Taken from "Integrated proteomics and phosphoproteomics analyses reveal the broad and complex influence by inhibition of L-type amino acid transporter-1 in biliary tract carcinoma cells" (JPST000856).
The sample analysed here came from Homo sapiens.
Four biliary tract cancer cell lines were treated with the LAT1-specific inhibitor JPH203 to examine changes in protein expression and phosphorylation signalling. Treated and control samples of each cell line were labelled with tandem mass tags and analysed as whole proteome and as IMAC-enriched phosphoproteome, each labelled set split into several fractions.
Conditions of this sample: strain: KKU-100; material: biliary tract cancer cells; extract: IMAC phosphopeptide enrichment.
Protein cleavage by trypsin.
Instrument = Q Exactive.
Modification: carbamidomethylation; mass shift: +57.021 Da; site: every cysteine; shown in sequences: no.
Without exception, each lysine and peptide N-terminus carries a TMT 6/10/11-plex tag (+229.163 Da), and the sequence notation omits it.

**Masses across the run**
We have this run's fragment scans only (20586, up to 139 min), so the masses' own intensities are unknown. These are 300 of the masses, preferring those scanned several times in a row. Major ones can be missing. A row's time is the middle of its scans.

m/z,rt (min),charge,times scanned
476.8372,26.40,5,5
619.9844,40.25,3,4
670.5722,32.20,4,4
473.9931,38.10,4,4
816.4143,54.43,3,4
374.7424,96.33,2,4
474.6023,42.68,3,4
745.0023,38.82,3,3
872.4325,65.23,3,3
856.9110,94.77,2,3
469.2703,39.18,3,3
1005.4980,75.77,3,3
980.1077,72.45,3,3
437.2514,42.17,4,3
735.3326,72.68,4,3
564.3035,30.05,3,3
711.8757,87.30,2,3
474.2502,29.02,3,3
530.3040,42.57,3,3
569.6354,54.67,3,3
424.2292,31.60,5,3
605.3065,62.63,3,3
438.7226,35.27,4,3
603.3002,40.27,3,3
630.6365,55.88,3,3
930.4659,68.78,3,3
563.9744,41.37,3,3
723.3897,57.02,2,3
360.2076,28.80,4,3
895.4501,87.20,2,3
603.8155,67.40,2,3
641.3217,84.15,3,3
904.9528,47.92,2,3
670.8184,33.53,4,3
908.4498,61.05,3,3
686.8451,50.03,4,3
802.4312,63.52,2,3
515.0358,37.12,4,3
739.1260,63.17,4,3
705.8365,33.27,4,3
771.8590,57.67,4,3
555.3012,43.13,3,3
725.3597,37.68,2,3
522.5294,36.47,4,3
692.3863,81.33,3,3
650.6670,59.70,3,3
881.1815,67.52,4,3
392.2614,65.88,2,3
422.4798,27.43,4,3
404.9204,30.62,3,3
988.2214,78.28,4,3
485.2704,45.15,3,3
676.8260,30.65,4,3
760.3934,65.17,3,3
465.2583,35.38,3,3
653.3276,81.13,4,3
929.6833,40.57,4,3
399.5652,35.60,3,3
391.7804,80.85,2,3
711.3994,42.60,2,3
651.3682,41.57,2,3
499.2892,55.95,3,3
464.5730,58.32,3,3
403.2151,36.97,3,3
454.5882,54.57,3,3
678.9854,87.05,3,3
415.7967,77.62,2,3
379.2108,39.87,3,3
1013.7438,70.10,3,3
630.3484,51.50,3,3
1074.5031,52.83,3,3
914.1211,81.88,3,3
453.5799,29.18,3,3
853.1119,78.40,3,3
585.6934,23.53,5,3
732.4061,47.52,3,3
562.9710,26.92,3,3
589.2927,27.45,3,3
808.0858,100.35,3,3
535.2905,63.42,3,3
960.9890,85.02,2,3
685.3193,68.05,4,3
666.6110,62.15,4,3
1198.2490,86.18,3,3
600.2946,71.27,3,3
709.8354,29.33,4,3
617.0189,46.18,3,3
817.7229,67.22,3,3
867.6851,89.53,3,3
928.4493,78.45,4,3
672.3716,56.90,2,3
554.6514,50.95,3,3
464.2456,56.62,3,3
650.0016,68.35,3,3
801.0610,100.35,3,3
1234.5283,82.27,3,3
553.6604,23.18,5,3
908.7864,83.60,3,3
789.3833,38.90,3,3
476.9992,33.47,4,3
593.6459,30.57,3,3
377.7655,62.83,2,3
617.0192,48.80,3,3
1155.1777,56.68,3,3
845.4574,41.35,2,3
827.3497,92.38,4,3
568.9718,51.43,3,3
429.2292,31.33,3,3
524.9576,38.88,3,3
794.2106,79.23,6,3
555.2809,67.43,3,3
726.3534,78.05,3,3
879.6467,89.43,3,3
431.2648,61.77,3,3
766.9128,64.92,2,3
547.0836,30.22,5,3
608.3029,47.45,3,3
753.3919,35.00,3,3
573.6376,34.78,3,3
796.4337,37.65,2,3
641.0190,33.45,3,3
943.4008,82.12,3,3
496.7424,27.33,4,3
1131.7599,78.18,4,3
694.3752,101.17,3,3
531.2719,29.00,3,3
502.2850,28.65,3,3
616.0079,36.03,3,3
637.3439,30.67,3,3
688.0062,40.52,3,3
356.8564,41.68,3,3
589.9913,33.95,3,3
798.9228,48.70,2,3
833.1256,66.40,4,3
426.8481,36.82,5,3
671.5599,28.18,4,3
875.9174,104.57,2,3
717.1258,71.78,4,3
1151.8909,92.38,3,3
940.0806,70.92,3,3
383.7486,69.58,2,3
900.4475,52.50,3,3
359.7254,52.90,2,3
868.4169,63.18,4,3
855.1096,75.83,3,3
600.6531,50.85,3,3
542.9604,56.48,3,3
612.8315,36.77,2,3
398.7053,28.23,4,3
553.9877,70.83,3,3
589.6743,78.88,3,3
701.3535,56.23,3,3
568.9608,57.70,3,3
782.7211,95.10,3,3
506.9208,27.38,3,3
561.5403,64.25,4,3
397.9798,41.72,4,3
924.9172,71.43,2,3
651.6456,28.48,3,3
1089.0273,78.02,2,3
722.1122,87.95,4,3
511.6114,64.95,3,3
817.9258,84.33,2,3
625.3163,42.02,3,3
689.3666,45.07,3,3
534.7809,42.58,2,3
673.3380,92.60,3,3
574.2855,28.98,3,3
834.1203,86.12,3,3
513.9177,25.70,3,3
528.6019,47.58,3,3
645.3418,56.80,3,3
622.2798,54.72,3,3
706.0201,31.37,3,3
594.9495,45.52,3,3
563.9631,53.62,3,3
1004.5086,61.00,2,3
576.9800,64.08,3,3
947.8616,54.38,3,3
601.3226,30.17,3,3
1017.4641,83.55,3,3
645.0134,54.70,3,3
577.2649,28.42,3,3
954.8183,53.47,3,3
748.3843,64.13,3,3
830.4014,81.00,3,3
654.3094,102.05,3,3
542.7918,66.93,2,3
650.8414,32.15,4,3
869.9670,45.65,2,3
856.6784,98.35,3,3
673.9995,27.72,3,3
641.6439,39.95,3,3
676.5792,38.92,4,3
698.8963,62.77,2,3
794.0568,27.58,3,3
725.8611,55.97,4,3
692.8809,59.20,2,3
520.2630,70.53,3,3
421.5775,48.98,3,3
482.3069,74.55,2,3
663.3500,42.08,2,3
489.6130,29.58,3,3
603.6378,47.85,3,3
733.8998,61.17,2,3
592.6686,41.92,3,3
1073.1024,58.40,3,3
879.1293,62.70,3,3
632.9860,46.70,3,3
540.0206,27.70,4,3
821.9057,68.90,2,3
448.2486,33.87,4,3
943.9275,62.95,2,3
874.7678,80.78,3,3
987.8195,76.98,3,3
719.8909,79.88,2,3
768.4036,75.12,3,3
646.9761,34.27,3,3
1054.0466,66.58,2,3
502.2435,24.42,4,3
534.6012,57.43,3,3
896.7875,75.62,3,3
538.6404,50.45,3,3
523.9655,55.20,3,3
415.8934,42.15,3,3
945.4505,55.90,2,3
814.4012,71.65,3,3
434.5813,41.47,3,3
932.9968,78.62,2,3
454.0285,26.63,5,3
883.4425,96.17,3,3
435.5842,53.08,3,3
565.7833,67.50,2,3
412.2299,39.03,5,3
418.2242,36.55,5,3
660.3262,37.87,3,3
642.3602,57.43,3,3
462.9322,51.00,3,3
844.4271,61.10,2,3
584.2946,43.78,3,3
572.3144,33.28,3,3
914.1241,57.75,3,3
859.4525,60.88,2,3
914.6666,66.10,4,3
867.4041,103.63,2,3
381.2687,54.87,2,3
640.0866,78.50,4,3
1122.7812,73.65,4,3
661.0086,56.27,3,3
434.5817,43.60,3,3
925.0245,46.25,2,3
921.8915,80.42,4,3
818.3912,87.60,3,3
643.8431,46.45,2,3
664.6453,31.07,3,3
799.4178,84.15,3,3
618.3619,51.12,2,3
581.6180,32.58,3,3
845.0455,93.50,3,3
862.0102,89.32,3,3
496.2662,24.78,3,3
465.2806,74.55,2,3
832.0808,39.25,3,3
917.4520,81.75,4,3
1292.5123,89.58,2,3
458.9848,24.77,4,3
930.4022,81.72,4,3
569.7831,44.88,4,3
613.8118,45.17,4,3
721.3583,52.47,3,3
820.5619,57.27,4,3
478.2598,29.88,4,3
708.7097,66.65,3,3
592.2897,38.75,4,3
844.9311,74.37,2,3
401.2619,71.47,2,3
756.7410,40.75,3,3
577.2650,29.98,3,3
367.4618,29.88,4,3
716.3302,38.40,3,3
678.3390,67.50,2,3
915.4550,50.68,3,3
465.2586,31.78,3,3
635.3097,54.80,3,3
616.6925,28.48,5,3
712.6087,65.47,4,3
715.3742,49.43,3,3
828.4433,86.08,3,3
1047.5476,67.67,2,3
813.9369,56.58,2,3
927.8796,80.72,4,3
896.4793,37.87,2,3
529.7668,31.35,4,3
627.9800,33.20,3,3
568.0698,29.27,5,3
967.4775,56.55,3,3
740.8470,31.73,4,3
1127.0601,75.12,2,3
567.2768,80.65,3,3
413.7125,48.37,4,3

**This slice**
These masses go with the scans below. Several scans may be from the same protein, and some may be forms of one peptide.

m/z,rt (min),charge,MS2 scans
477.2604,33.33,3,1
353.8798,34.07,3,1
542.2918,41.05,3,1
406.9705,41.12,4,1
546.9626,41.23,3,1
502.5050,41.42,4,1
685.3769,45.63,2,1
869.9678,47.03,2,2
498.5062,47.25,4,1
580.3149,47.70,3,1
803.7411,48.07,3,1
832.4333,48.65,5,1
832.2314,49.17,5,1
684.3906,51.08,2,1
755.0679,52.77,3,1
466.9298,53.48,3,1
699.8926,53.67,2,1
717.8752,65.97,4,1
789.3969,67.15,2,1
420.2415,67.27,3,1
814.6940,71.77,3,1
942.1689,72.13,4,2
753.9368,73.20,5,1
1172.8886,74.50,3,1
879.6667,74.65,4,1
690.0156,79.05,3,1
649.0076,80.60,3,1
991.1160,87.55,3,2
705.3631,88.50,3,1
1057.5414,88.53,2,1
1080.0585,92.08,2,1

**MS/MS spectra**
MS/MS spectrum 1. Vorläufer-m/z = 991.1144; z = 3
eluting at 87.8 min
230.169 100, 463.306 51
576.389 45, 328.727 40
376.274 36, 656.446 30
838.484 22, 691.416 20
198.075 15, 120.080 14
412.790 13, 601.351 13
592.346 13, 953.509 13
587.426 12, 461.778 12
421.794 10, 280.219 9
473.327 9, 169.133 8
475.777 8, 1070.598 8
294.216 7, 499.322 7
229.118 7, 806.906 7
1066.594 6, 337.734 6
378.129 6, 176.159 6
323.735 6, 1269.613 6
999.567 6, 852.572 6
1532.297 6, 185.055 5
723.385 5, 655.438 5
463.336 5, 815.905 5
Matches: {"KS[Phospho]PVFS[Phospho]DEDS[Phospho]DLDFDISK": 0.98}
Source protein: U3 small nucleolar ribonucleoprotein protein MPP10 (MPHOSPH10, O00566)
Explained peaks: imm. F 120.080 | int(DL) 229.118 | tag ion 230.169 | b1++ 294.216 | b2-H3PO4++ 328.727 | y1 376.274 | int(DFD) 378.129 | y2 463.306 | b4++ 475.777 | y3 576.389 | b1 587.426 | b2-H3PO4 656.446 | y4 691.416 | y5 838.484 | b4-H3PO4 852.572 | y6 953.509 | y7 1066.594

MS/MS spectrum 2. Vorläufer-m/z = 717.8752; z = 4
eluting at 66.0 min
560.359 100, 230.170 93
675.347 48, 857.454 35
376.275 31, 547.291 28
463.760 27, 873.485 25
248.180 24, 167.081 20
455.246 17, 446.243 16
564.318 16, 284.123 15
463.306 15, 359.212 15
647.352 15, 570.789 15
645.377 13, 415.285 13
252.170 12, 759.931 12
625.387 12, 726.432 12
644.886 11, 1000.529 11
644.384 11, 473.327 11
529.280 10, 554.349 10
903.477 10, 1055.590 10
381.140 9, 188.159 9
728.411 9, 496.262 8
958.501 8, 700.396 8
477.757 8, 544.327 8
Matches: {"ESTQLS[Phospho]PADLTEGKPTDPSK": 0.99}
Source protein: RNA cytosine C(5)-methyltransferase NSUN2 (NSUN2, Q08J23)
Explained peaks: tag ion 230.170 | int(PAD) 284.123 | b1 359.212 | y1 376.275 | int(GK) 415.285 | b2 446.243 | y2 463.306 | b3-H2O 529.280 | int(EGK) 544.327 | b3 547.291 | y3 560.359 | y8++ 644.384 | y8++ M+1 644.886 | int(TEGK) 645.377 | a4 647.352 | b4 675.347 | y9-NH3++ 700.396 | b6-H3PO4 857.454 | y6 873.485

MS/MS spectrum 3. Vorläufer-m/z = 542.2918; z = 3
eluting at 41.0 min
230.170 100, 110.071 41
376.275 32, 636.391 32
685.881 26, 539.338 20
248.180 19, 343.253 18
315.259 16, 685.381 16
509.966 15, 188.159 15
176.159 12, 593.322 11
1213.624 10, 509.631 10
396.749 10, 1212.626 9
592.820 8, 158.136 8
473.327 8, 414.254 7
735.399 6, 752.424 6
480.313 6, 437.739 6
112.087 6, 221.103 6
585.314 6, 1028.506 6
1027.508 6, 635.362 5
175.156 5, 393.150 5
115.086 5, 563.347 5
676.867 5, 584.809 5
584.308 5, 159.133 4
Matches: {"IHT[Phospho]GDRPYK": 0.98}
Source protein: Zinc finger and SCAN domain-containing protein 12 (ZSCAN12, O43309) (or a close relative)
Explained peaks: imm. H 110.071 | imm. R-NH3 112.087 | tag ion 230.170 | a1 315.259 | b1 343.253 | y1 376.275 | y4++ 396.749 | b2 480.313 | p-H3PO4+++ 509.631 | p-H3PO4+++ M+1 509.966 | y2 539.338 | b3-H3PO4 563.347 | y8-H3PO4++ 592.820 | y8-H3PO4++ M+1 593.322 | y3 636.391 | b5-H3PO4 735.399

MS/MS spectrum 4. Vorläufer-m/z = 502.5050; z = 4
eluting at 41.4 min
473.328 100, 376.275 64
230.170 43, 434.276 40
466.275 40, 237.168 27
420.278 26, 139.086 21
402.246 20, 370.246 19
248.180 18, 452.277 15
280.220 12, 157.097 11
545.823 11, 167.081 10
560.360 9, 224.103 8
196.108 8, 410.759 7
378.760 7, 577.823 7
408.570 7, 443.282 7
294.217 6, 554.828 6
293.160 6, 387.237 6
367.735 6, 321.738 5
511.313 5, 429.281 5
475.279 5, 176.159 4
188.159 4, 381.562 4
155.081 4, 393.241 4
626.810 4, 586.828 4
Matches: {"KM[Oxidation]S[Phospho]QPGS[Phospho]PSPK": 0.95}
Source protein: Chromodomain-helicase-DNA-binding protein 4 (CHD4, Q14839)
Explained peaks: int(PG) 155.081 | tag ion 230.170 | y2++ 237.168 | b1++ 294.217 | b2++ 367.735 | y1 376.275 | b3-H3PO4++ 402.246 | b4-H3PO4++ 466.275 | y2 473.328 | y3 560.360 | b7-H3PO4++ 626.810

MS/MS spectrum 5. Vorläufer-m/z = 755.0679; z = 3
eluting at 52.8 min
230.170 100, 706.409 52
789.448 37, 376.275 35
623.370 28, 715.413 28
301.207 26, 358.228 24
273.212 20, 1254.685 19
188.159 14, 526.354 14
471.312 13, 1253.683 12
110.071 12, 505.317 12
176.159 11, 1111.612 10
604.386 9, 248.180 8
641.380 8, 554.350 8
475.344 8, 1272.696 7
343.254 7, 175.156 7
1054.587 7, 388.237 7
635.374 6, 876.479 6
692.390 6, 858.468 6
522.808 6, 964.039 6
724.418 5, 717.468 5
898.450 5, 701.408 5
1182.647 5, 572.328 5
Matches: {"ASEKS[Phospho]TM[Oxidation]EQLVEK": 0.50, "ASEKST[Phospho]M[Oxidation]EQLVEK": 0.45}
The fragments leave the site open.
Source protein: Myotubularin-related protein 13 (SBF2, Q86WG5)
Explained peaks (best match): tag ion 230.170 | a1 273.212 | b1 301.207 | y1 376.275 | b2 388.237 | y2 505.317 | b6-H3PO4++ 522.808 | y3 604.386 | y4 717.468

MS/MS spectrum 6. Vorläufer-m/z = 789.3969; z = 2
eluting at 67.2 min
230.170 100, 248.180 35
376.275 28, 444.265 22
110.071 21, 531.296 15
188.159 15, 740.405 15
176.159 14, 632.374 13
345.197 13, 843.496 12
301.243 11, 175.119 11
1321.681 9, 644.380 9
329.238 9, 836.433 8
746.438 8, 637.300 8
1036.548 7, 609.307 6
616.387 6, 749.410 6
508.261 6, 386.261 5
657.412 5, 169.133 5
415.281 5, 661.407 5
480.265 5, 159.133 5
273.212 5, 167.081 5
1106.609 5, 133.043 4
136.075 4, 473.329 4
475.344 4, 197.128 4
Matches: unknown

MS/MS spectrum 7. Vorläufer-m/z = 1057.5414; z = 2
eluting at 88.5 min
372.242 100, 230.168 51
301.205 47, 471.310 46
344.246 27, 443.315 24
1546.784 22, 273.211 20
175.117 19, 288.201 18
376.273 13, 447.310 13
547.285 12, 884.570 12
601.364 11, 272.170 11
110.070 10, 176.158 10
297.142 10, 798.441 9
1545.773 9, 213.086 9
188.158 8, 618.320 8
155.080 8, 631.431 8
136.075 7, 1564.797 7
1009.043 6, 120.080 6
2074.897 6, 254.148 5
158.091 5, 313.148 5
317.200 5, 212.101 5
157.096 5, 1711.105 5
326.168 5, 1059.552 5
Matches: {"AAVPS[Phospho]GASTGIYEALELR": 0.50, "AAVPSGAS[Phospho]TGIYEALELR": 0.25, "AAVPSGAST[Phospho]GIYEALELR": 0.15}
The fragments leave the site open.
Source protein: Alpha-enolase (ENO1, P06733) (or a close relative)
Explained peaks (best match): imm. Y 136.075 | y1-NH3 158.091 | y1 175.117 | tag ion 230.168 | a1 273.211 | y2 288.201 | b1 301.205 | a2 344.246 | b2 372.242 | a3 443.315 | b3 471.310 | y5 601.364 | y15-H3PO4 1545.773

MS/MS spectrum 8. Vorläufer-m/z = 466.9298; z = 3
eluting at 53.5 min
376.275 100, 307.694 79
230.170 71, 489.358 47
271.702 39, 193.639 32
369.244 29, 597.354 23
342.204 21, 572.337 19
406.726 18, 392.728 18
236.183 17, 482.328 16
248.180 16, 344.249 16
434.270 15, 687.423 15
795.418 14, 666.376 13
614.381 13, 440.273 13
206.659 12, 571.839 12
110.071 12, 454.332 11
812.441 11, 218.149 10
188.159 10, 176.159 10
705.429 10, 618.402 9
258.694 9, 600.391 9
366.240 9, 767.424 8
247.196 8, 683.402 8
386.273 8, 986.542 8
Matches: {"RLDS[Phospho]ELK": 0.99}
Source protein: Golgin subfamily A member 3 (GOLGA3, Q08378) (or a close relative)
Explained peaks: b1++ 193.639 | tag ion 230.170 | b3++ 307.694 | b4-H3PO4++ 342.204 | y1 376.275 | b1 386.273 | b5-H3PO4++ 406.726 | p-H3PO4+++ 434.270 | b2-NH3 482.328 | y2 489.358 | b3-NH3 597.354 | y3-H2O 600.391 | b3 614.381 | y3 618.402 | b4-H3PO4 683.402 | y4-H3PO4 687.423 | b5-H3PO4 812.441

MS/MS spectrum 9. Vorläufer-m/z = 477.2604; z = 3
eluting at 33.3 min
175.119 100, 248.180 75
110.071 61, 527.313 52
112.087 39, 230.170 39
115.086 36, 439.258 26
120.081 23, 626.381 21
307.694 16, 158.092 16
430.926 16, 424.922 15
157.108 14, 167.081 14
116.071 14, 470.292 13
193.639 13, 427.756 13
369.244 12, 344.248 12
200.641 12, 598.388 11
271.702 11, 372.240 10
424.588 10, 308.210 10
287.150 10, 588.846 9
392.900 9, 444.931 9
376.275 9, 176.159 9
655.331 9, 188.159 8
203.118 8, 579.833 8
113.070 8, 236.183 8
Matches: {"RTGVQT[Phospho]FRR": 0.85}
Source protein: Coatomer subunit alpha (COPA, P53621)
Explained peaks: imm. R-NH3 112.087 | imm. F 120.081 | y1-H2O 157.108 | y1-NH3 158.092 | y1 175.119 | b1++ 193.639 | tag ion 230.170 | b6-H3PO4++ 427.756 | b2-NH3 470.292 | b3-NH3 527.313 | b4-NH3 626.381

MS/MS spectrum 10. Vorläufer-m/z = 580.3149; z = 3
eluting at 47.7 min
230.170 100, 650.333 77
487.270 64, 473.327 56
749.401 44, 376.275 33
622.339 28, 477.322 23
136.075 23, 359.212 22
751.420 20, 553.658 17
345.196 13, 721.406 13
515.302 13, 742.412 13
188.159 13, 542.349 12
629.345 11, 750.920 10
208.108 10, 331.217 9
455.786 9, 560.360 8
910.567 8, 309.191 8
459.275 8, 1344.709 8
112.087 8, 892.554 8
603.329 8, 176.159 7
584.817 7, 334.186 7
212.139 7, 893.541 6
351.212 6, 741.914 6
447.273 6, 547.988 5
Matches: {"EQYVPPRS[Phospho]PK": 0.99}
Source protein: La-related protein 4 (LARP4, Q71RC2)
Explained peaks: imm. R-NH3 112.087 | imm. Y 136.075 | tag ion 230.170 | a1 331.217 | int(PPR) 351.212 | b1 359.212 | y1 376.275 | a2 459.275 | y2 473.327 | b2 487.270 | y3-H3PO4 542.349 | b8-H3PO4++ 584.817 | a3 622.339 | b3 650.333 | a4 721.406 | b4 749.401 | y6-H3PO4 892.554

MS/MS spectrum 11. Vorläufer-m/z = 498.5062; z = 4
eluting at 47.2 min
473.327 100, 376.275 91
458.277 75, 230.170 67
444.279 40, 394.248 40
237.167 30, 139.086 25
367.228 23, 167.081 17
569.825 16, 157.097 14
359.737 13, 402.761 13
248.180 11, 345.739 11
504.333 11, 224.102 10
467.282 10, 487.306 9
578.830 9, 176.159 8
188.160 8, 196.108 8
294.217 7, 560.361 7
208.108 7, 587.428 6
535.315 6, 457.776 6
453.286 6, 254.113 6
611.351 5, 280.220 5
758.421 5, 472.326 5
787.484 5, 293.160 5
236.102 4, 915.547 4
Against scan 4, this peptide measures about 16.00 Da lighter. The peaks in common include scan 4's b1++, y1, y2, y2++ and y3. Shifted by that mass, divided by the ion's charge: that scan's b2++ to 359.737.
Matches: {"KMS[Phospho]QPGS[Phospho]PSPK": 0.55, "KMS[Phospho]QPGSPS[Phospho]PK": 0.45}
The fragments leave the site open.
Source protein: Chromodomain-helicase-DNA-binding protein 4 (CHD4, Q14839)
Explained peaks (best match): tag ion 230.170 | y2++ 237.167 | b1++ 294.217 | b2++ 359.737 | y1 376.275 | b3-H3PO4++ 394.248 | b4-H3PO4++ 458.277 | y2 473.327 | b6-H3PO4++ 535.315 | y3 560.361 | b1 587.428 | b3-H3PO4 787.484 | b4-H3PO4 915.547

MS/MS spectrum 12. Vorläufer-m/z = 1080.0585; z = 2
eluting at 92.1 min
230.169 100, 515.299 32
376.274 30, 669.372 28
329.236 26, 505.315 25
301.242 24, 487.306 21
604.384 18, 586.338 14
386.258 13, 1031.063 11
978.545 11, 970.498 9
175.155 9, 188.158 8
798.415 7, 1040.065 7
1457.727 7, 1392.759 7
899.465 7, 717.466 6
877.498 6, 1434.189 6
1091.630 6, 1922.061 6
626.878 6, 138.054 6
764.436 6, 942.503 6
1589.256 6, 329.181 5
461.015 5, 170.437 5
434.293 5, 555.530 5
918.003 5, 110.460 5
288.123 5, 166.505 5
Matches: {"VGEAT[Phospho]ETALTCLVEK": 0.95}
Source protein: Sarcoplasmic/endoplasmic reticulum calcium ATPase 2 (ATP2A2, P16615) (or a close relative)
Explained peaks: tag ion 230.169 | a1 301.242 | b1 329.236 | y1 376.274 | b2 386.258 | a3 487.306 | y2 505.315 | b3 515.299 | b4 586.338 | y3 604.384 | b5-H3PO4 669.372 | y4 717.466 | b6-H3PO4 798.415 | y5 877.498 | b7-H3PO4 899.465 | b8-H3PO4 970.498 | y6 978.545 | p-H3PO4++ 1031.063 | y7 1091.630 | y10 1392.759

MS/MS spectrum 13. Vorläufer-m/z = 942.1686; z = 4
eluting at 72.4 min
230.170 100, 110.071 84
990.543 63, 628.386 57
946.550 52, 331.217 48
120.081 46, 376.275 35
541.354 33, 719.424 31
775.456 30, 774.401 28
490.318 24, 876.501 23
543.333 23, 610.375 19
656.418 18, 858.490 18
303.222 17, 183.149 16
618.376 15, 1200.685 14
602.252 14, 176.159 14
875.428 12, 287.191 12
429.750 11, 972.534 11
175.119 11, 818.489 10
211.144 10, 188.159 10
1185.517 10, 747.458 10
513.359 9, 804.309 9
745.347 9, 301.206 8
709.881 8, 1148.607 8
Matches: {"TPLSFTNPLHS[Phospho]DDS[Phospho]DSDERNSDGAVTQNK": 0.85, "TPLSFTNPLHS[Phospho]DDSDS[Phospho]DERNSDGAVTQNK": 0.05, "TPLSFTNPLHSDDS[Phospho]DS[Phospho]DERNSDGAVTQNK": 0.05}
The fragments leave the site open.
Source protein: Tyrosine-protein phosphatase non-receptor type 12 (PTPN12, Q05209)
Explained peaks (best match): imm. H 110.071 | imm. F 120.081 | int(PL-CO) 183.149 | int(PL) 211.144 | tag ion 230.170 | a1 303.222 | b1 331.217 | y1 376.275 | y2 490.318 | a3 513.359 | b3 541.354 | b4-H2O 610.375 | y3 618.376 | b4 628.386 | y11++ 709.881 | y4 719.424 | a5 747.458 | y12++ 774.401 | b5 775.456 | y5 818.489 | b6-H2O 858.490 | y14++ 875.428 | b6 876.501 | y7 946.550 | b7-H2O 972.534 | b7 990.543 | y9 1148.607 | b9 1200.685

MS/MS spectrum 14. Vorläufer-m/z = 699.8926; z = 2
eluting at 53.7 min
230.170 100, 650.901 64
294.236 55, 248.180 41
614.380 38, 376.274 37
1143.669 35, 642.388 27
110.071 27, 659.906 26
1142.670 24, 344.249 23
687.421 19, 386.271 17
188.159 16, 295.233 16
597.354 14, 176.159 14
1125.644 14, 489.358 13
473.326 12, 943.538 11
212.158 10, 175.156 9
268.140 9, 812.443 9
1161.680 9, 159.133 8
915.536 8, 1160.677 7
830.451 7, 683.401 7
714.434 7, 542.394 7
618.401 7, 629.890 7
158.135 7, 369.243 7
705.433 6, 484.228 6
Same neutral mass as scan 8, in a different charge state and at about the same time. The peaks in common include that scan's b1, b3, y1, y2 and y3.
Matches: {"RLDS[Phospho]ELK": 0.99}
Source protein: Golgin subfamily A member 3 (GOLGA3, Q08378) (or a close relative)
Explained peaks: tag ion 230.170 | y1 376.274 | b1 386.271 | y2 489.358 | b3-NH3 597.354 | b3 614.380 | y3 618.401 | p-H3PO4++ 650.901 | b4-H3PO4 683.401 | y4-H3PO4 687.421 | b5-H3PO4 812.443 | y6-H3PO4 915.536

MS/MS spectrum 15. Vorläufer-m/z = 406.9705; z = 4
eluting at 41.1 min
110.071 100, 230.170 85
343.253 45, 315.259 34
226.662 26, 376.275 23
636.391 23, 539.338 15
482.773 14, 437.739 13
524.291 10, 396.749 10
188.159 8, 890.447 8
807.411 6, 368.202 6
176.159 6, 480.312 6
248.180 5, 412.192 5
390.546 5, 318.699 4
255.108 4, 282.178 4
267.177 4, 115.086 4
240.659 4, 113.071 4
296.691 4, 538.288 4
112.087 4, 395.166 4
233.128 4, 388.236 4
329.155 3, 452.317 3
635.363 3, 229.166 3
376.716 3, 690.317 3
Same neutral mass as scan 3, at another charge and at about the same time. Recurring here: scan 3's b1, b2, y1, y2, y3 and y4++.
Matches: {"IHT[Phospho]GDRPYK": 0.98}
Source protein: Zinc finger and SCAN domain-containing protein 12 (ZSCAN12, O43309) (or a close relative)
Explained peaks: imm. H 110.071 | imm. R-NH3 112.087 | tag ion 230.170 | b2++ 240.659 | b3-H3PO4++ 282.178 | a1 315.259 | y3++ 318.699 | int(GDR) 329.155 | b1 343.253 | b5-H3PO4++ 368.202 | y1 376.275 | y4-NH3++ 388.236 | y4++ 396.749 | a2 452.317 | b2 480.312 | y6++ 482.773 | y7-H3PO4++ 524.291 | y2 539.338 | y3 636.391

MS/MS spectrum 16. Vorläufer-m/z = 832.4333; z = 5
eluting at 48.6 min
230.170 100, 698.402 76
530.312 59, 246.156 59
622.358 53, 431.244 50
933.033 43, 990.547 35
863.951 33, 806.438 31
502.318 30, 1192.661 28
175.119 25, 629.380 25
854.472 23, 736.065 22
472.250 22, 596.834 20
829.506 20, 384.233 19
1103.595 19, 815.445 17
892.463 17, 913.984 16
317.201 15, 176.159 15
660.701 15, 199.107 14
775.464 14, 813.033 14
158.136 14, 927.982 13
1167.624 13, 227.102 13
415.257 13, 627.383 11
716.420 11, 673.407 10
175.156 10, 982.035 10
Matches: {"SNVVS[Phospho]PTKNEDNGAPENSVEKPHEKPEAR via the M+2 peak": 0.70, "SNVVSPT[Phospho]KNEDNGAPENSVEKPHEKPEAR via the M+2 peak": 0.20}
The fragments leave the site open.
Source protein: La-related protein 4 (LARP4, Q71RC2)
Explained peaks (best match): y1 175.119 | int(PT) 199.107 | int(PE) 227.102 | tag ion 230.170 | y2 246.156 | b1 317.201 | y5++ 415.257 | b2 431.244 | y4 472.250 | a3 502.318 | b3 530.312 | y8++ 596.834 | y12+++ 622.358 | b8-H3PO4++ 627.383 | b4 629.380 | int(SVEK) 673.407 | b5-H3PO4 698.402 | y9++ 775.464 | b11-H3PO4++ 806.438 | y5 829.506 | y12++ 933.033 | y8 1192.661

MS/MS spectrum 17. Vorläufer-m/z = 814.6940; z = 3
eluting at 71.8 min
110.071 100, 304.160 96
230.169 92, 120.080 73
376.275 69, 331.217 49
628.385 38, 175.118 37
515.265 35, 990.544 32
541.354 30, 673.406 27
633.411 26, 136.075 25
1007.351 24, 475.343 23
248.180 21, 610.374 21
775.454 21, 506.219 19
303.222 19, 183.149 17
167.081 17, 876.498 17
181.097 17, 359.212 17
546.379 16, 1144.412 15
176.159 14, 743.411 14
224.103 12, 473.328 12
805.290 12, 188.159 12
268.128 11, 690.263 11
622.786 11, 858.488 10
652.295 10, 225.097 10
Against scan 13, this peptide measures about 1323.59 Da lighter. The peaks in common include scan 13's b1, b3, b4, b5, b6 and b7.
Matches: {"TPLSFTNPLHSDDS[Phospho]DSDER": 0.95}
Source protein: Tyrosine-protein phosphatase non-receptor type 12 (PTPN12, Q05209)
Explained peaks: imm. H 110.071 | imm. F 120.080 | y1 175.118 | int(HS) 225.097 | tag ion 230.169 | a1 303.222 | y2 304.160 | b1 331.217 | y4 506.219 | b3 541.354 | b4-H2O 610.374 | b4 628.385 | y6-H3PO4 690.263 | b5 775.454 | y7-H3PO4 805.290 | b6-H2O 858.488 | b6 876.498 | b7 990.544 | y9-H3PO4 1007.351 | y10-H3PO4 1144.412

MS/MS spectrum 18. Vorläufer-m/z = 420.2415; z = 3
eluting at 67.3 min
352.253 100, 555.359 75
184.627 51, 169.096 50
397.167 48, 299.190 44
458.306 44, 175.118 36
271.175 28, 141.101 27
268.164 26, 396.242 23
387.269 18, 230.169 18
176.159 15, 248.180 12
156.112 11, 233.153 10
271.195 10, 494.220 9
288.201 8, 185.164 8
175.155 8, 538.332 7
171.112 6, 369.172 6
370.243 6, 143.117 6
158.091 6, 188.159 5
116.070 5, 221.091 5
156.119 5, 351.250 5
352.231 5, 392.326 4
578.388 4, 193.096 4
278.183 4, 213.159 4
Matches: {"S[Phospho]PPLPAVIR": 0.99}
Source protein: ATPase MORC2 (MORC2, Q9Y6X9)
Explained peaks: int(PA-CO) 141.101 | int(AV-CO) 143.117 | y1-NH3 158.091 | int(PA) 169.096 | int(AV) 171.112 | y1 175.118 | int(VI-CO) 185.164 | int(VI) 213.159 | tag ion 230.169 | int(PAV) 268.164 | y2-NH3 271.175 | y5++ 278.183 | y2 288.201 | a1 369.172 | y3-NH3 370.243 | y3 387.269 | b2-H3PO4 396.242 | b1 397.167 | y4 458.306 | b2 494.220 | y5-NH3 538.332 | y5 555.359

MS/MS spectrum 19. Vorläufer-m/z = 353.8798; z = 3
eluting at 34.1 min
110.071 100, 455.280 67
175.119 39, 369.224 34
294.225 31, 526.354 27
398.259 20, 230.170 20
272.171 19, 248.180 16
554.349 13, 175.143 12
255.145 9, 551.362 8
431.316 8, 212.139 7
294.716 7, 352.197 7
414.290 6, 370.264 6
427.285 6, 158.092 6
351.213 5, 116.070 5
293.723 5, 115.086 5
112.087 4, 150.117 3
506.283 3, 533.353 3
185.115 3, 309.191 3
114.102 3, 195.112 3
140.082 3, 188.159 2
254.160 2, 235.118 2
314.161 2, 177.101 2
Matches: {"PAGVHPPR": 0.99}
Source protein: RNA cytosine C(5)-methyltransferase NSUN2 (NSUN2, Q08J23)
Explained peaks: imm. H 110.071 | imm. R-NH3 112.087 | y1-NH3 158.092 | y1 175.119 | y3++ 185.115 | int(PP) 195.112 | tag ion 230.170 | int(HP) 235.118 | y2-H2O 254.160 | y2-NH3 255.145 | y2 272.171 | y3-H2O 351.213 | y3-NH3 352.197 | y3 369.224 | a2 370.264 | b2 398.259 | a3 427.285 | b3 455.280 | y4 506.283 | a4 526.354 | b4 554.349

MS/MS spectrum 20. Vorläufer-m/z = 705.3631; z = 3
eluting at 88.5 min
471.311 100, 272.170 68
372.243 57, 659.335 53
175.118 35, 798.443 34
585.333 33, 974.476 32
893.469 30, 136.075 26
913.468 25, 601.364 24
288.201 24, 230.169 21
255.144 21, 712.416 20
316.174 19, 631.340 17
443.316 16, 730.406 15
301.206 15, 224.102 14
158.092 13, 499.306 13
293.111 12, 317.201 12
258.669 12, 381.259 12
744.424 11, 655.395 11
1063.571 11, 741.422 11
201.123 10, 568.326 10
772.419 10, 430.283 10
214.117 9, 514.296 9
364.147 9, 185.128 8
Matches: {"AAVPSGAS[Phospho]TGIYEALELR": 0.60, "AAVPSGAST[Phospho]GIYEALELR": 0.40}
The fragments leave the site open.
Source protein: Alpha-enolase (ENO1, P06733) (or a close relative)
Explained peaks (best match): imm. Y 136.075 | y1-NH3 158.092 | y1 175.118 | int(AL) 185.128 | tag ion 230.169 | y2 288.201 | int(YE) 293.111 | b1 301.206 | int(YEA) 364.147 | b2 372.243 | a3 443.316 | b3 471.311 | y5 601.364 | b5 655.395 | b6 712.416 | y6 730.406 | y7 893.469 | y9 1063.571

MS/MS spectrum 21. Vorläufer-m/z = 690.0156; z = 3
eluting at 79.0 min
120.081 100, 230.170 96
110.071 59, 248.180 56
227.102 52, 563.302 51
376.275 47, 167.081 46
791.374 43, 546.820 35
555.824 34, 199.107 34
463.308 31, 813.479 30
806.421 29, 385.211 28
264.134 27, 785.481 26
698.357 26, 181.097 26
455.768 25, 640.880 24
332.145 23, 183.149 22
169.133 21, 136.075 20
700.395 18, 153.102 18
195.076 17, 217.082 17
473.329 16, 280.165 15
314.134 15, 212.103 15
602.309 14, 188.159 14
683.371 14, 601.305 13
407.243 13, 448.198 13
Matches: {"RNEALPVTLGFQT[Phospho]PES": 0.90}
Source protein: Cytoskeleton-associated protein 2-like (CKAP2L, Q8IYA6)
Explained peaks: imm. F 120.081 | y2-H2O 217.082 | tag ion 230.170 | y3-H2O 314.134 | y3 332.145 | b5++ 407.243 | b6++ 455.768 | b8-H2O++ 546.820 | b8++ 555.824 | b10++ 640.880 | b4-NH3 683.371 | b4 700.395 | a5 785.481 | b5 813.479

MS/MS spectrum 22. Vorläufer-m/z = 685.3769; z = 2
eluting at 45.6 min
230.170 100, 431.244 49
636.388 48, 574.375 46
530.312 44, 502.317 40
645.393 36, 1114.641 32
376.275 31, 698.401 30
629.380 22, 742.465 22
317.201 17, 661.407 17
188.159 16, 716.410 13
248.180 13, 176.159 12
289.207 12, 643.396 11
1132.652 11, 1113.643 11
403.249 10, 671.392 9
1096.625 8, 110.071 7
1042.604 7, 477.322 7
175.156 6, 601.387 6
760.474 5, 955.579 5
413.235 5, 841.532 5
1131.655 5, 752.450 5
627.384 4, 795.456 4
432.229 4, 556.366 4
Matches: {"SNVVS[Phospho]PTK": 0.99}
Source protein: La-related protein 4 (LARP4, Q71RC2)
Explained peaks: tag ion 230.170 | a1 289.207 | b1 317.201 | y1 376.275 | a2 403.249 | b2-H2O 413.235 | b2 431.244 | y2 477.322 | a3 502.317 | b3 530.312 | y3-H2O 556.366 | y3 574.375 | a4 601.387 | b4 629.380 | p-H3PO4++ 636.388 | y4-H3PO4 643.396 | b5-H3PO4 698.401 | y5-H3PO4 742.465 | b6-H3PO4 795.456 | y6-H3PO4 841.532 | y7-H3PO4 955.579

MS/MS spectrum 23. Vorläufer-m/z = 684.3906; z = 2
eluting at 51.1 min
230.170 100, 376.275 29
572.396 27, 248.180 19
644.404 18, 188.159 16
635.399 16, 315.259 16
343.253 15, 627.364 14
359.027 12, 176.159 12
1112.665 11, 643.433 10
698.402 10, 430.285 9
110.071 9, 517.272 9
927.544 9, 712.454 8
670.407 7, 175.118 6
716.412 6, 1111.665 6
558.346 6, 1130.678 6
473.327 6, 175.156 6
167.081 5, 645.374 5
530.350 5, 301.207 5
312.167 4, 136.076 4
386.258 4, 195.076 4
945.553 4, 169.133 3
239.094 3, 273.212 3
Matches: {"ISQS[Phospho]APVK": 0.99}
Source protein: Transcriptional coactivator YAP1 (YAP1, P46937)
Explained peaks: tag ion 230.170 | a1 315.259 | b1 343.253 | y1 376.275 | b2 430.285 | a3 530.350 | b3 558.346 | y3 572.396 | b4-H3PO4 627.364 | p-H3PO4++ 635.399 | y4 643.433 | b5-H3PO4 698.402 | y5-H3PO4 712.454 | y7-H3PO4 927.544

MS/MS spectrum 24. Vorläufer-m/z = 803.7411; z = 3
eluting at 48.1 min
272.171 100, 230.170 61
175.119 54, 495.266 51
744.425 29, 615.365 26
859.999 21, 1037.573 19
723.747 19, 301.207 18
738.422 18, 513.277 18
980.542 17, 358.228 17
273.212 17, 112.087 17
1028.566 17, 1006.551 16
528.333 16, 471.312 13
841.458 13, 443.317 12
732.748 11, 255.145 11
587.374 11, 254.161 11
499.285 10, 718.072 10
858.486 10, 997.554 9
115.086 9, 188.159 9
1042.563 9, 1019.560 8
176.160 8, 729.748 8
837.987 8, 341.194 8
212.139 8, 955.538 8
Matches: {"AGLGSPERPPKTS[Phospho]PGS[Phospho]PR": 0.95}
Source protein: Coiled-coil domain-containing protein 86 (CCDC86, Q9H6F5)
Explained peaks: imm. R-NH3 112.087 | y1 175.119 | tag ion 230.170 | y2-H2O 254.161 | y2-NH3 255.145 | y2 272.171 | a1 273.212 | b1 301.207 | y3-H3PO4 341.194 | b2 358.228 | a3 443.317 | b3 471.312 | y5-H3PO4 495.266 | b8++ 499.285 | b4 528.333 | a5 587.374 | b5 615.365 | b7 841.458 | b13-H3PO4++ 859.999 | b8-NH3 980.542 | b8 997.554

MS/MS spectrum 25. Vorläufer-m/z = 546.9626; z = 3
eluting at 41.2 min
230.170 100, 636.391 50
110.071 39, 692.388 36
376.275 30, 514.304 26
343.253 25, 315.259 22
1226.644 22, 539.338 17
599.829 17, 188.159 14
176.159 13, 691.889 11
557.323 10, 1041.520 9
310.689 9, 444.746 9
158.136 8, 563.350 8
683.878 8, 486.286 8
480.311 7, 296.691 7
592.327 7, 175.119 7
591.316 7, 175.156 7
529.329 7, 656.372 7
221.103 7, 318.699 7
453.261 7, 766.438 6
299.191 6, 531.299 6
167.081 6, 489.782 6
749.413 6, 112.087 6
Matches: {"IHT[Phospho]GERPYK": 0.80, "LHT[Phospho]GERPYK": 0.20}
I/L variants: identical fragment masses.
Source protein: Zinc finger and SCAN domain-containing protein 12 (ZSCAN12, O43309) (or a close relative)
Explained peaks (best match): imm. H 110.071 | imm. R-NH3 112.087 | tag ion 230.170 | b4-H3PO4++ 310.689 | a1 315.259 | y3++ 318.699 | b1 343.253 | y1 376.275 | b6-H3PO4++ 453.261 | b2 480.311 | y6++ 489.782 | p-H3PO4+++ 514.304 | y7-H3PO4++ 531.299 | y2 539.338 | b3-H3PO4 563.350 | y8-H3PO4++ 599.829 | y3 636.391 | b5-H3PO4 749.413

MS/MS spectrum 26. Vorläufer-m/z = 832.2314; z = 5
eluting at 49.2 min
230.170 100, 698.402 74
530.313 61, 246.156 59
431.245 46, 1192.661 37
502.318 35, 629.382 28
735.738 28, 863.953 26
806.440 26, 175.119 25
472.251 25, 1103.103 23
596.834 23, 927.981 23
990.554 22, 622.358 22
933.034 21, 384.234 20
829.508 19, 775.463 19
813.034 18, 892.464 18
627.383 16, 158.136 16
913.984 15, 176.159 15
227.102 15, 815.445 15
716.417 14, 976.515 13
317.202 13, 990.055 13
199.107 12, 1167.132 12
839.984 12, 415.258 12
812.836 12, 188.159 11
Relative to scan 22, this peptide measures about 2787.38 Da heavier. The peaks in common include that scan's b1, b2, b3 and b4.
Matches: {"SNVVSPT[Phospho]KNEDN[Deamidated]GAPENSVEKPHEKPEAR": 0.90}
Source protein: La-related protein 4 (LARP4, Q71RC2)
Explained peaks: y1 175.119 | int(PE-CO) 199.107 | int(PE) 227.102 | tag ion 230.170 | y2 246.156 | b1 317.202 | y5++ 415.258 | b2 431.245 | y4 472.251 | a3 502.318 | b3 530.313 | y8++ 596.834 | y12+++ 622.358 | b8-H3PO4++ 627.383 | b4 629.382 | b5-H2O 698.402 | b5 716.417 | y15+++ 735.738 | y9++ 775.463 | b11-H3PO4++ 806.440 | y5 829.508 | y10++ 839.984 | b12-H3PO4++ 863.953 | b13-H3PO4++ 892.464 | b14-H3PO4++ 927.981 | y12++ 933.034 | b15-H3PO4++ 976.515 | y13++ 990.055 | y13++ M+1 990.554 | y15++ 1103.103 | y17++ 1167.132 | y8 1192.661

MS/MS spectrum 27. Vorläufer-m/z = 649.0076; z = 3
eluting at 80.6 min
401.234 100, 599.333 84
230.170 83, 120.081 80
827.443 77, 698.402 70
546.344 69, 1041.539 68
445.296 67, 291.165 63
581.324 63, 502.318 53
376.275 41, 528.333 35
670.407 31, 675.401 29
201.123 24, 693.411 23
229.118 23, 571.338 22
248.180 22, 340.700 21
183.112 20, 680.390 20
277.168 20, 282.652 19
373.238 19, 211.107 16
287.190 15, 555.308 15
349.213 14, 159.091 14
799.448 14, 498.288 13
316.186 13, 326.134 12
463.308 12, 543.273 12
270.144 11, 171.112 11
Matches: {"GNPTVEVDLFTS[Phospho]K": 0.95}
Source protein: Alpha-enolase (ENO1, P06733)
Explained peaks: imm. F 120.081 | int(TV-H2O) 183.112 | int(TV) 201.123 | int(VE-H2O) 211.107 | int(VE) 229.118 | tag ion 230.170 | b1 287.190 | a2 373.238 | y1 376.275 | b2 401.234 | y2-H3PO4 445.296 | b3 498.288 | y2 543.273 | y3-H3PO4 546.344 | a4 571.338 | b4-H2O 581.324 | b4 599.333 | a5 670.407 | b5-H2O 680.390 | y4-H3PO4 693.411 | b5 698.402 | a6 799.448 | b6 827.443 | b8 1041.539

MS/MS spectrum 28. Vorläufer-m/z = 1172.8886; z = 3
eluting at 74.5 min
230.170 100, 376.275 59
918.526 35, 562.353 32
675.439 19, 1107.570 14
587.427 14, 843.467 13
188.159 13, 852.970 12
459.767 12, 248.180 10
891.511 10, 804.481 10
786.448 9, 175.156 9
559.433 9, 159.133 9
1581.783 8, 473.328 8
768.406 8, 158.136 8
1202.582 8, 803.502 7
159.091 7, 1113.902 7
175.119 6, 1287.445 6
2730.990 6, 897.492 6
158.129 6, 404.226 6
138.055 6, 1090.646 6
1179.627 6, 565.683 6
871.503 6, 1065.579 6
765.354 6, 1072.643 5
Matches: {"KSEDS[Phospho]LLRNSDEEES[Phospho]ASESELWK via the M+1 peak": 0.45, "KSEDSLLRNS[Phospho]DEEES[Phospho]ASESELWK via the M+1 peak": 0.35, "KSEDS[Phospho]LLRNSDEEESAS[Phospho]ESELWK via the M+1 peak": 0.05}
The fragments leave the site open.
Source protein: Protein FRA10AC1 (FRA10AC1, Q70Z53)
Explained peaks (best match): imm. W 159.091 | tag ion 230.170 | y1 376.275 | b4++ 459.767 | a1 559.433 | y2 562.353 | b1 587.427 | y3 675.439 | b3 803.502 | y4 804.481 | b11-H3PO4++ 843.467 | y5 891.511 | b4 918.526

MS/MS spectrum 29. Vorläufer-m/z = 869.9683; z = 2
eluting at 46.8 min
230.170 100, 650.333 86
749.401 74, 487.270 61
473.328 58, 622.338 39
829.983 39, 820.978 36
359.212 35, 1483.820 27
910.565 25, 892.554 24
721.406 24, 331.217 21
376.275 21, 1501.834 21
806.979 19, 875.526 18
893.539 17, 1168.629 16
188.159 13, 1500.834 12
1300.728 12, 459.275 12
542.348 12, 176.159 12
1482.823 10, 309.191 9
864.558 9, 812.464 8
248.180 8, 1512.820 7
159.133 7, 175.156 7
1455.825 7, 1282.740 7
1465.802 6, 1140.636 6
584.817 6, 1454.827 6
The same neutral mass as scan 10, in a different charge state. The peaks in common include that scan's b1, b2, b3, b4, y1 and y2.
Matches: {"EQYVPPRS[Phospho]PK": 0.99}
Source protein: La-related protein 4 (LARP4, Q71RC2)
Explained peaks: tag ion 230.170 | a1 331.217 | b1 359.212 | y1 376.275 | a2 459.275 | y2 473.328 | b2 487.270 | y3-H3PO4 542.348 | b8-H3PO4++ 584.817 | a3 622.338 | b3 650.333 | a4 721.406 | b4 749.401 | p-H3PO4++ 820.978 | y6-H3PO4 892.554 | b8-H3PO4 1168.629 | y9-H3PO4 1282.740

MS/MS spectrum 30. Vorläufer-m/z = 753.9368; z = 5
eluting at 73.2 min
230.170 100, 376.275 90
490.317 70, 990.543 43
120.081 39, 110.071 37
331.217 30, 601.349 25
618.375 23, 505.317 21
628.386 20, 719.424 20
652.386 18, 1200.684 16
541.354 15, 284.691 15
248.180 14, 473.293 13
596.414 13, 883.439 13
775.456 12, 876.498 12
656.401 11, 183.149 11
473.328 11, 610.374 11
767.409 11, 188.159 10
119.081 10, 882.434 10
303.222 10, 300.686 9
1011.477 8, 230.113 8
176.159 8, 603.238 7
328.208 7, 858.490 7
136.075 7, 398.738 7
Matches: {"TPLSFTNPLHS[Phospho]DDSDSDERNS[Phospho]DGAVTQNK": 0.15, "TPLSFTNPLHS[Phospho]DDSDS[Phospho]DERNSDGAVTQNK": 0.15, "TPLSFTNPLHSDDS[Phospho]DSDERNS[Phospho]DGAVTQNK": 0.15, "TPLSFTNPLHS[Phospho]DDS[Phospho]DSDERNSDGAVTQNK": 0.15}
The fragments leave the site open.
Source protein: Tyrosine-protein phosphatase non-receptor type 12 (PTPN12, Q05209), if the peptide is right
Explained peaks (best match): imm. H 110.071 | imm. F 120.081 | int(TQ) 230.113 | tag ion 230.170 | a1 303.222 | b1 331.217 | y1 376.275 | y2-NH3 473.293 | y2 490.317 | b3 541.354 | y3-NH3 601.349 | b4-H2O 610.374 | y3 618.375 | b4 628.386 | y4 719.424 | b5 775.456 | b6-H2O 858.490 | b6 876.498 | b7 990.543 | b9 1200.684

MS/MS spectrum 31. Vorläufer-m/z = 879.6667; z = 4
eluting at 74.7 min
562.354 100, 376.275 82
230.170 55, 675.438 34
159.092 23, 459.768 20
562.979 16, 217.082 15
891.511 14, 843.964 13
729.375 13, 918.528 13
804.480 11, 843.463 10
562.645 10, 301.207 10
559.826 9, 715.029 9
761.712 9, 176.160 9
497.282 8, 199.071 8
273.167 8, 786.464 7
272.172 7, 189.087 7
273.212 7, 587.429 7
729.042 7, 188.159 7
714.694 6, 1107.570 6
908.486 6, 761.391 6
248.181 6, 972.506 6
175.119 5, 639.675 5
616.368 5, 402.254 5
Matches: {"KSEDSLLRNS[Phospho]DEEES[Phospho]ASESELWK": 0.70, "KSEDSLLRNS[Phospho]DEEESAS[Phospho]ESELWK": 0.25}
The fragments leave the site open.
Source protein: Protein FRA10AC1 (FRA10AC1, Q70Z53)
Explained peaks (best match): imm. W 159.092 | int(SE-CO) 189.087 | int(SE-H2O) 199.071 | int(SE) 217.082 | tag ion 230.170 | y2-NH3++ 273.167 | y1 376.275 | b3++ 402.254 | b4++ 459.768 | b6++ 559.826 | y2 562.354 | b1 587.429 | b7++ 616.368 | y3 675.438 | y4 804.480 | b11-H3PO4++ 843.463 | b11-H3PO4++ M+1 843.964 | y5 891.511 | b4 918.528 | b13-H3PO4++ 972.506

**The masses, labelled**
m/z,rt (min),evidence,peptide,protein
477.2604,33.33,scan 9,RTGVQT[Phospho]FRR,COPA
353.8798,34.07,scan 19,PAGVHPPR,NSUN2
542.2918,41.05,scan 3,IHT[Phospho]GDRPYK,ZSCAN12 (or a close relative)
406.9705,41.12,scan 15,IHT[Phospho]GDRPYK,ZSCAN12 (or a close relative)
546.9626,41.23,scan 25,IHT[Phospho]GERPYK (I or L uncertain),ZSCAN12 (or a close relative)
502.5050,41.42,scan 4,KM[Oxidation]S[Phospho]QPGS[Phospho]PSPK,CHD4
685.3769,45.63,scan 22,SNVVS[Phospho]PTK,LARP4
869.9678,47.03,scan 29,EQYVPPRS[Phospho]PK,LARP4
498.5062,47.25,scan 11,KMS[Phospho]QPGS[Phospho]PSPK (site uncertain),CHD4
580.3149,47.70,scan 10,EQYVPPRS[Phospho]PK,LARP4
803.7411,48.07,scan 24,AGLGSPERPPKTS[Phospho]PGS[Phospho]PR,CCDC86
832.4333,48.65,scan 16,SNVVS[Phospho]PTKNEDNGAPENSVEKPHEKPEAR via the M+2 peak (site uncertain),LARP4
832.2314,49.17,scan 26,SNVVSPT[Phospho]KNEDN[Deamidated]GAPENSVEKPHEKPEAR,LARP4
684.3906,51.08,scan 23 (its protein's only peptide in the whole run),ISQS[Phospho]APVK,YAP1 (rests on one peptide)
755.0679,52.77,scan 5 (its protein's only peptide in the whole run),ASEKS[Phospho]TM[Oxidation]EQLVEK (site uncertain),SBF2 (rests on one peptide)
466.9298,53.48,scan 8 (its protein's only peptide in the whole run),RLDS[Phospho]ELK,GOLGA3 (or a close relative) (rests on one peptide)
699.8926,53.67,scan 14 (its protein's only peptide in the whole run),RLDS[Phospho]ELK,GOLGA3 (or a close relative) (rests on one peptide)
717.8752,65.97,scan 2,ESTQLS[Phospho]PADLTEGKPTDPSK,NSUN2
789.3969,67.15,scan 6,no label,-
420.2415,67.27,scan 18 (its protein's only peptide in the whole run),S[Phospho]PPLPAVIR,MORC2 (rests on one peptide)
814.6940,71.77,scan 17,TPLSFTNPLHSDDS[Phospho]DSDER,PTPN12
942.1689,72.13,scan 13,TPLSFTNPLHS[Phospho]DDS[Phospho]DSDERNSDGAVTQNK (site uncertain),PTPN12
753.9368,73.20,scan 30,TPLSFTNPLHS[Phospho]DDSDSDERNS[Phospho]DGAVTQNK (only a guess),"PTPN12, if the peptide is right"
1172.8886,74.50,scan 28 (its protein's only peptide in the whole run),KSEDS[Phospho]LLRNSDEEES[Phospho]ASESELWK via the M+1 peak (site uncertain),FRA10AC1 (rests on one peptide)
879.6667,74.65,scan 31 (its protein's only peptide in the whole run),KSEDSLLRNS[Phospho]DEEES[Phospho]ASESELWK (site uncertain),FRA10AC1 (rests on one peptide)
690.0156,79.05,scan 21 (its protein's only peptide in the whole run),RNEALPVTLGFQT[Phospho]PES,CKAP2L (rests on one peptide)
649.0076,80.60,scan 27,GNPTVEVDLFTS[Phospho]K,ENO1
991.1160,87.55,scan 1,KS[Phospho]PVFS[Phospho]DEDS[Phospho]DLDFDISK,MPHOSPH10
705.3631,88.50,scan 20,AAVPSGAS[Phospho]TGIYEALELR (site uncertain),ENO1 (or a close relative)
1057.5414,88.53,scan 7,AAVPS[Phospho]GASTGIYEALELR (site uncertain),ENO1 (or a close relative)
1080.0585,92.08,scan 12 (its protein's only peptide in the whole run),VGEAT[Phospho]ETALTCLVEK,ATP2A2 (or a close relative) (rests on one peptide)

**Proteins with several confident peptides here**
- Scans 2 and 19: 2 peptides of RNA cytosine C(5)-methyltransferase NSUN2 (NSUN2, Q08J23). These scans cover residues 451-470 and 760-767 of its 767 residues.
- Scans 3, 15 and 25: 2 peptides of Zinc finger and SCAN domain-containing protein 12 (ZSCAN12, O43309). These scans cover residues 295-303 and 490-498 of its 611 residues. Each could also come from a close relative.
- Scans 7, 20 and 27: 2 peptides of Alpha-enolase (ENO1, P06733). These scans cover residues 16-28 and 33-50 of its 434 residues. 1 of the peptides could also come from a close relative.
- Scans 10, 16, 22, 26 and 29: 3 peptides of La-related protein 4 (LARP4, Q71RC2). These scans cover residues 643-671 and 715-724 of its 724 residues.
- Scans 13 and 17: 2 peptides of Tyrosine-protein phosphatase non-receptor type 12 (PTPN12, Q05209). These scans cover residues 593-621 of its 780 residues. Scan 30 may belong here too.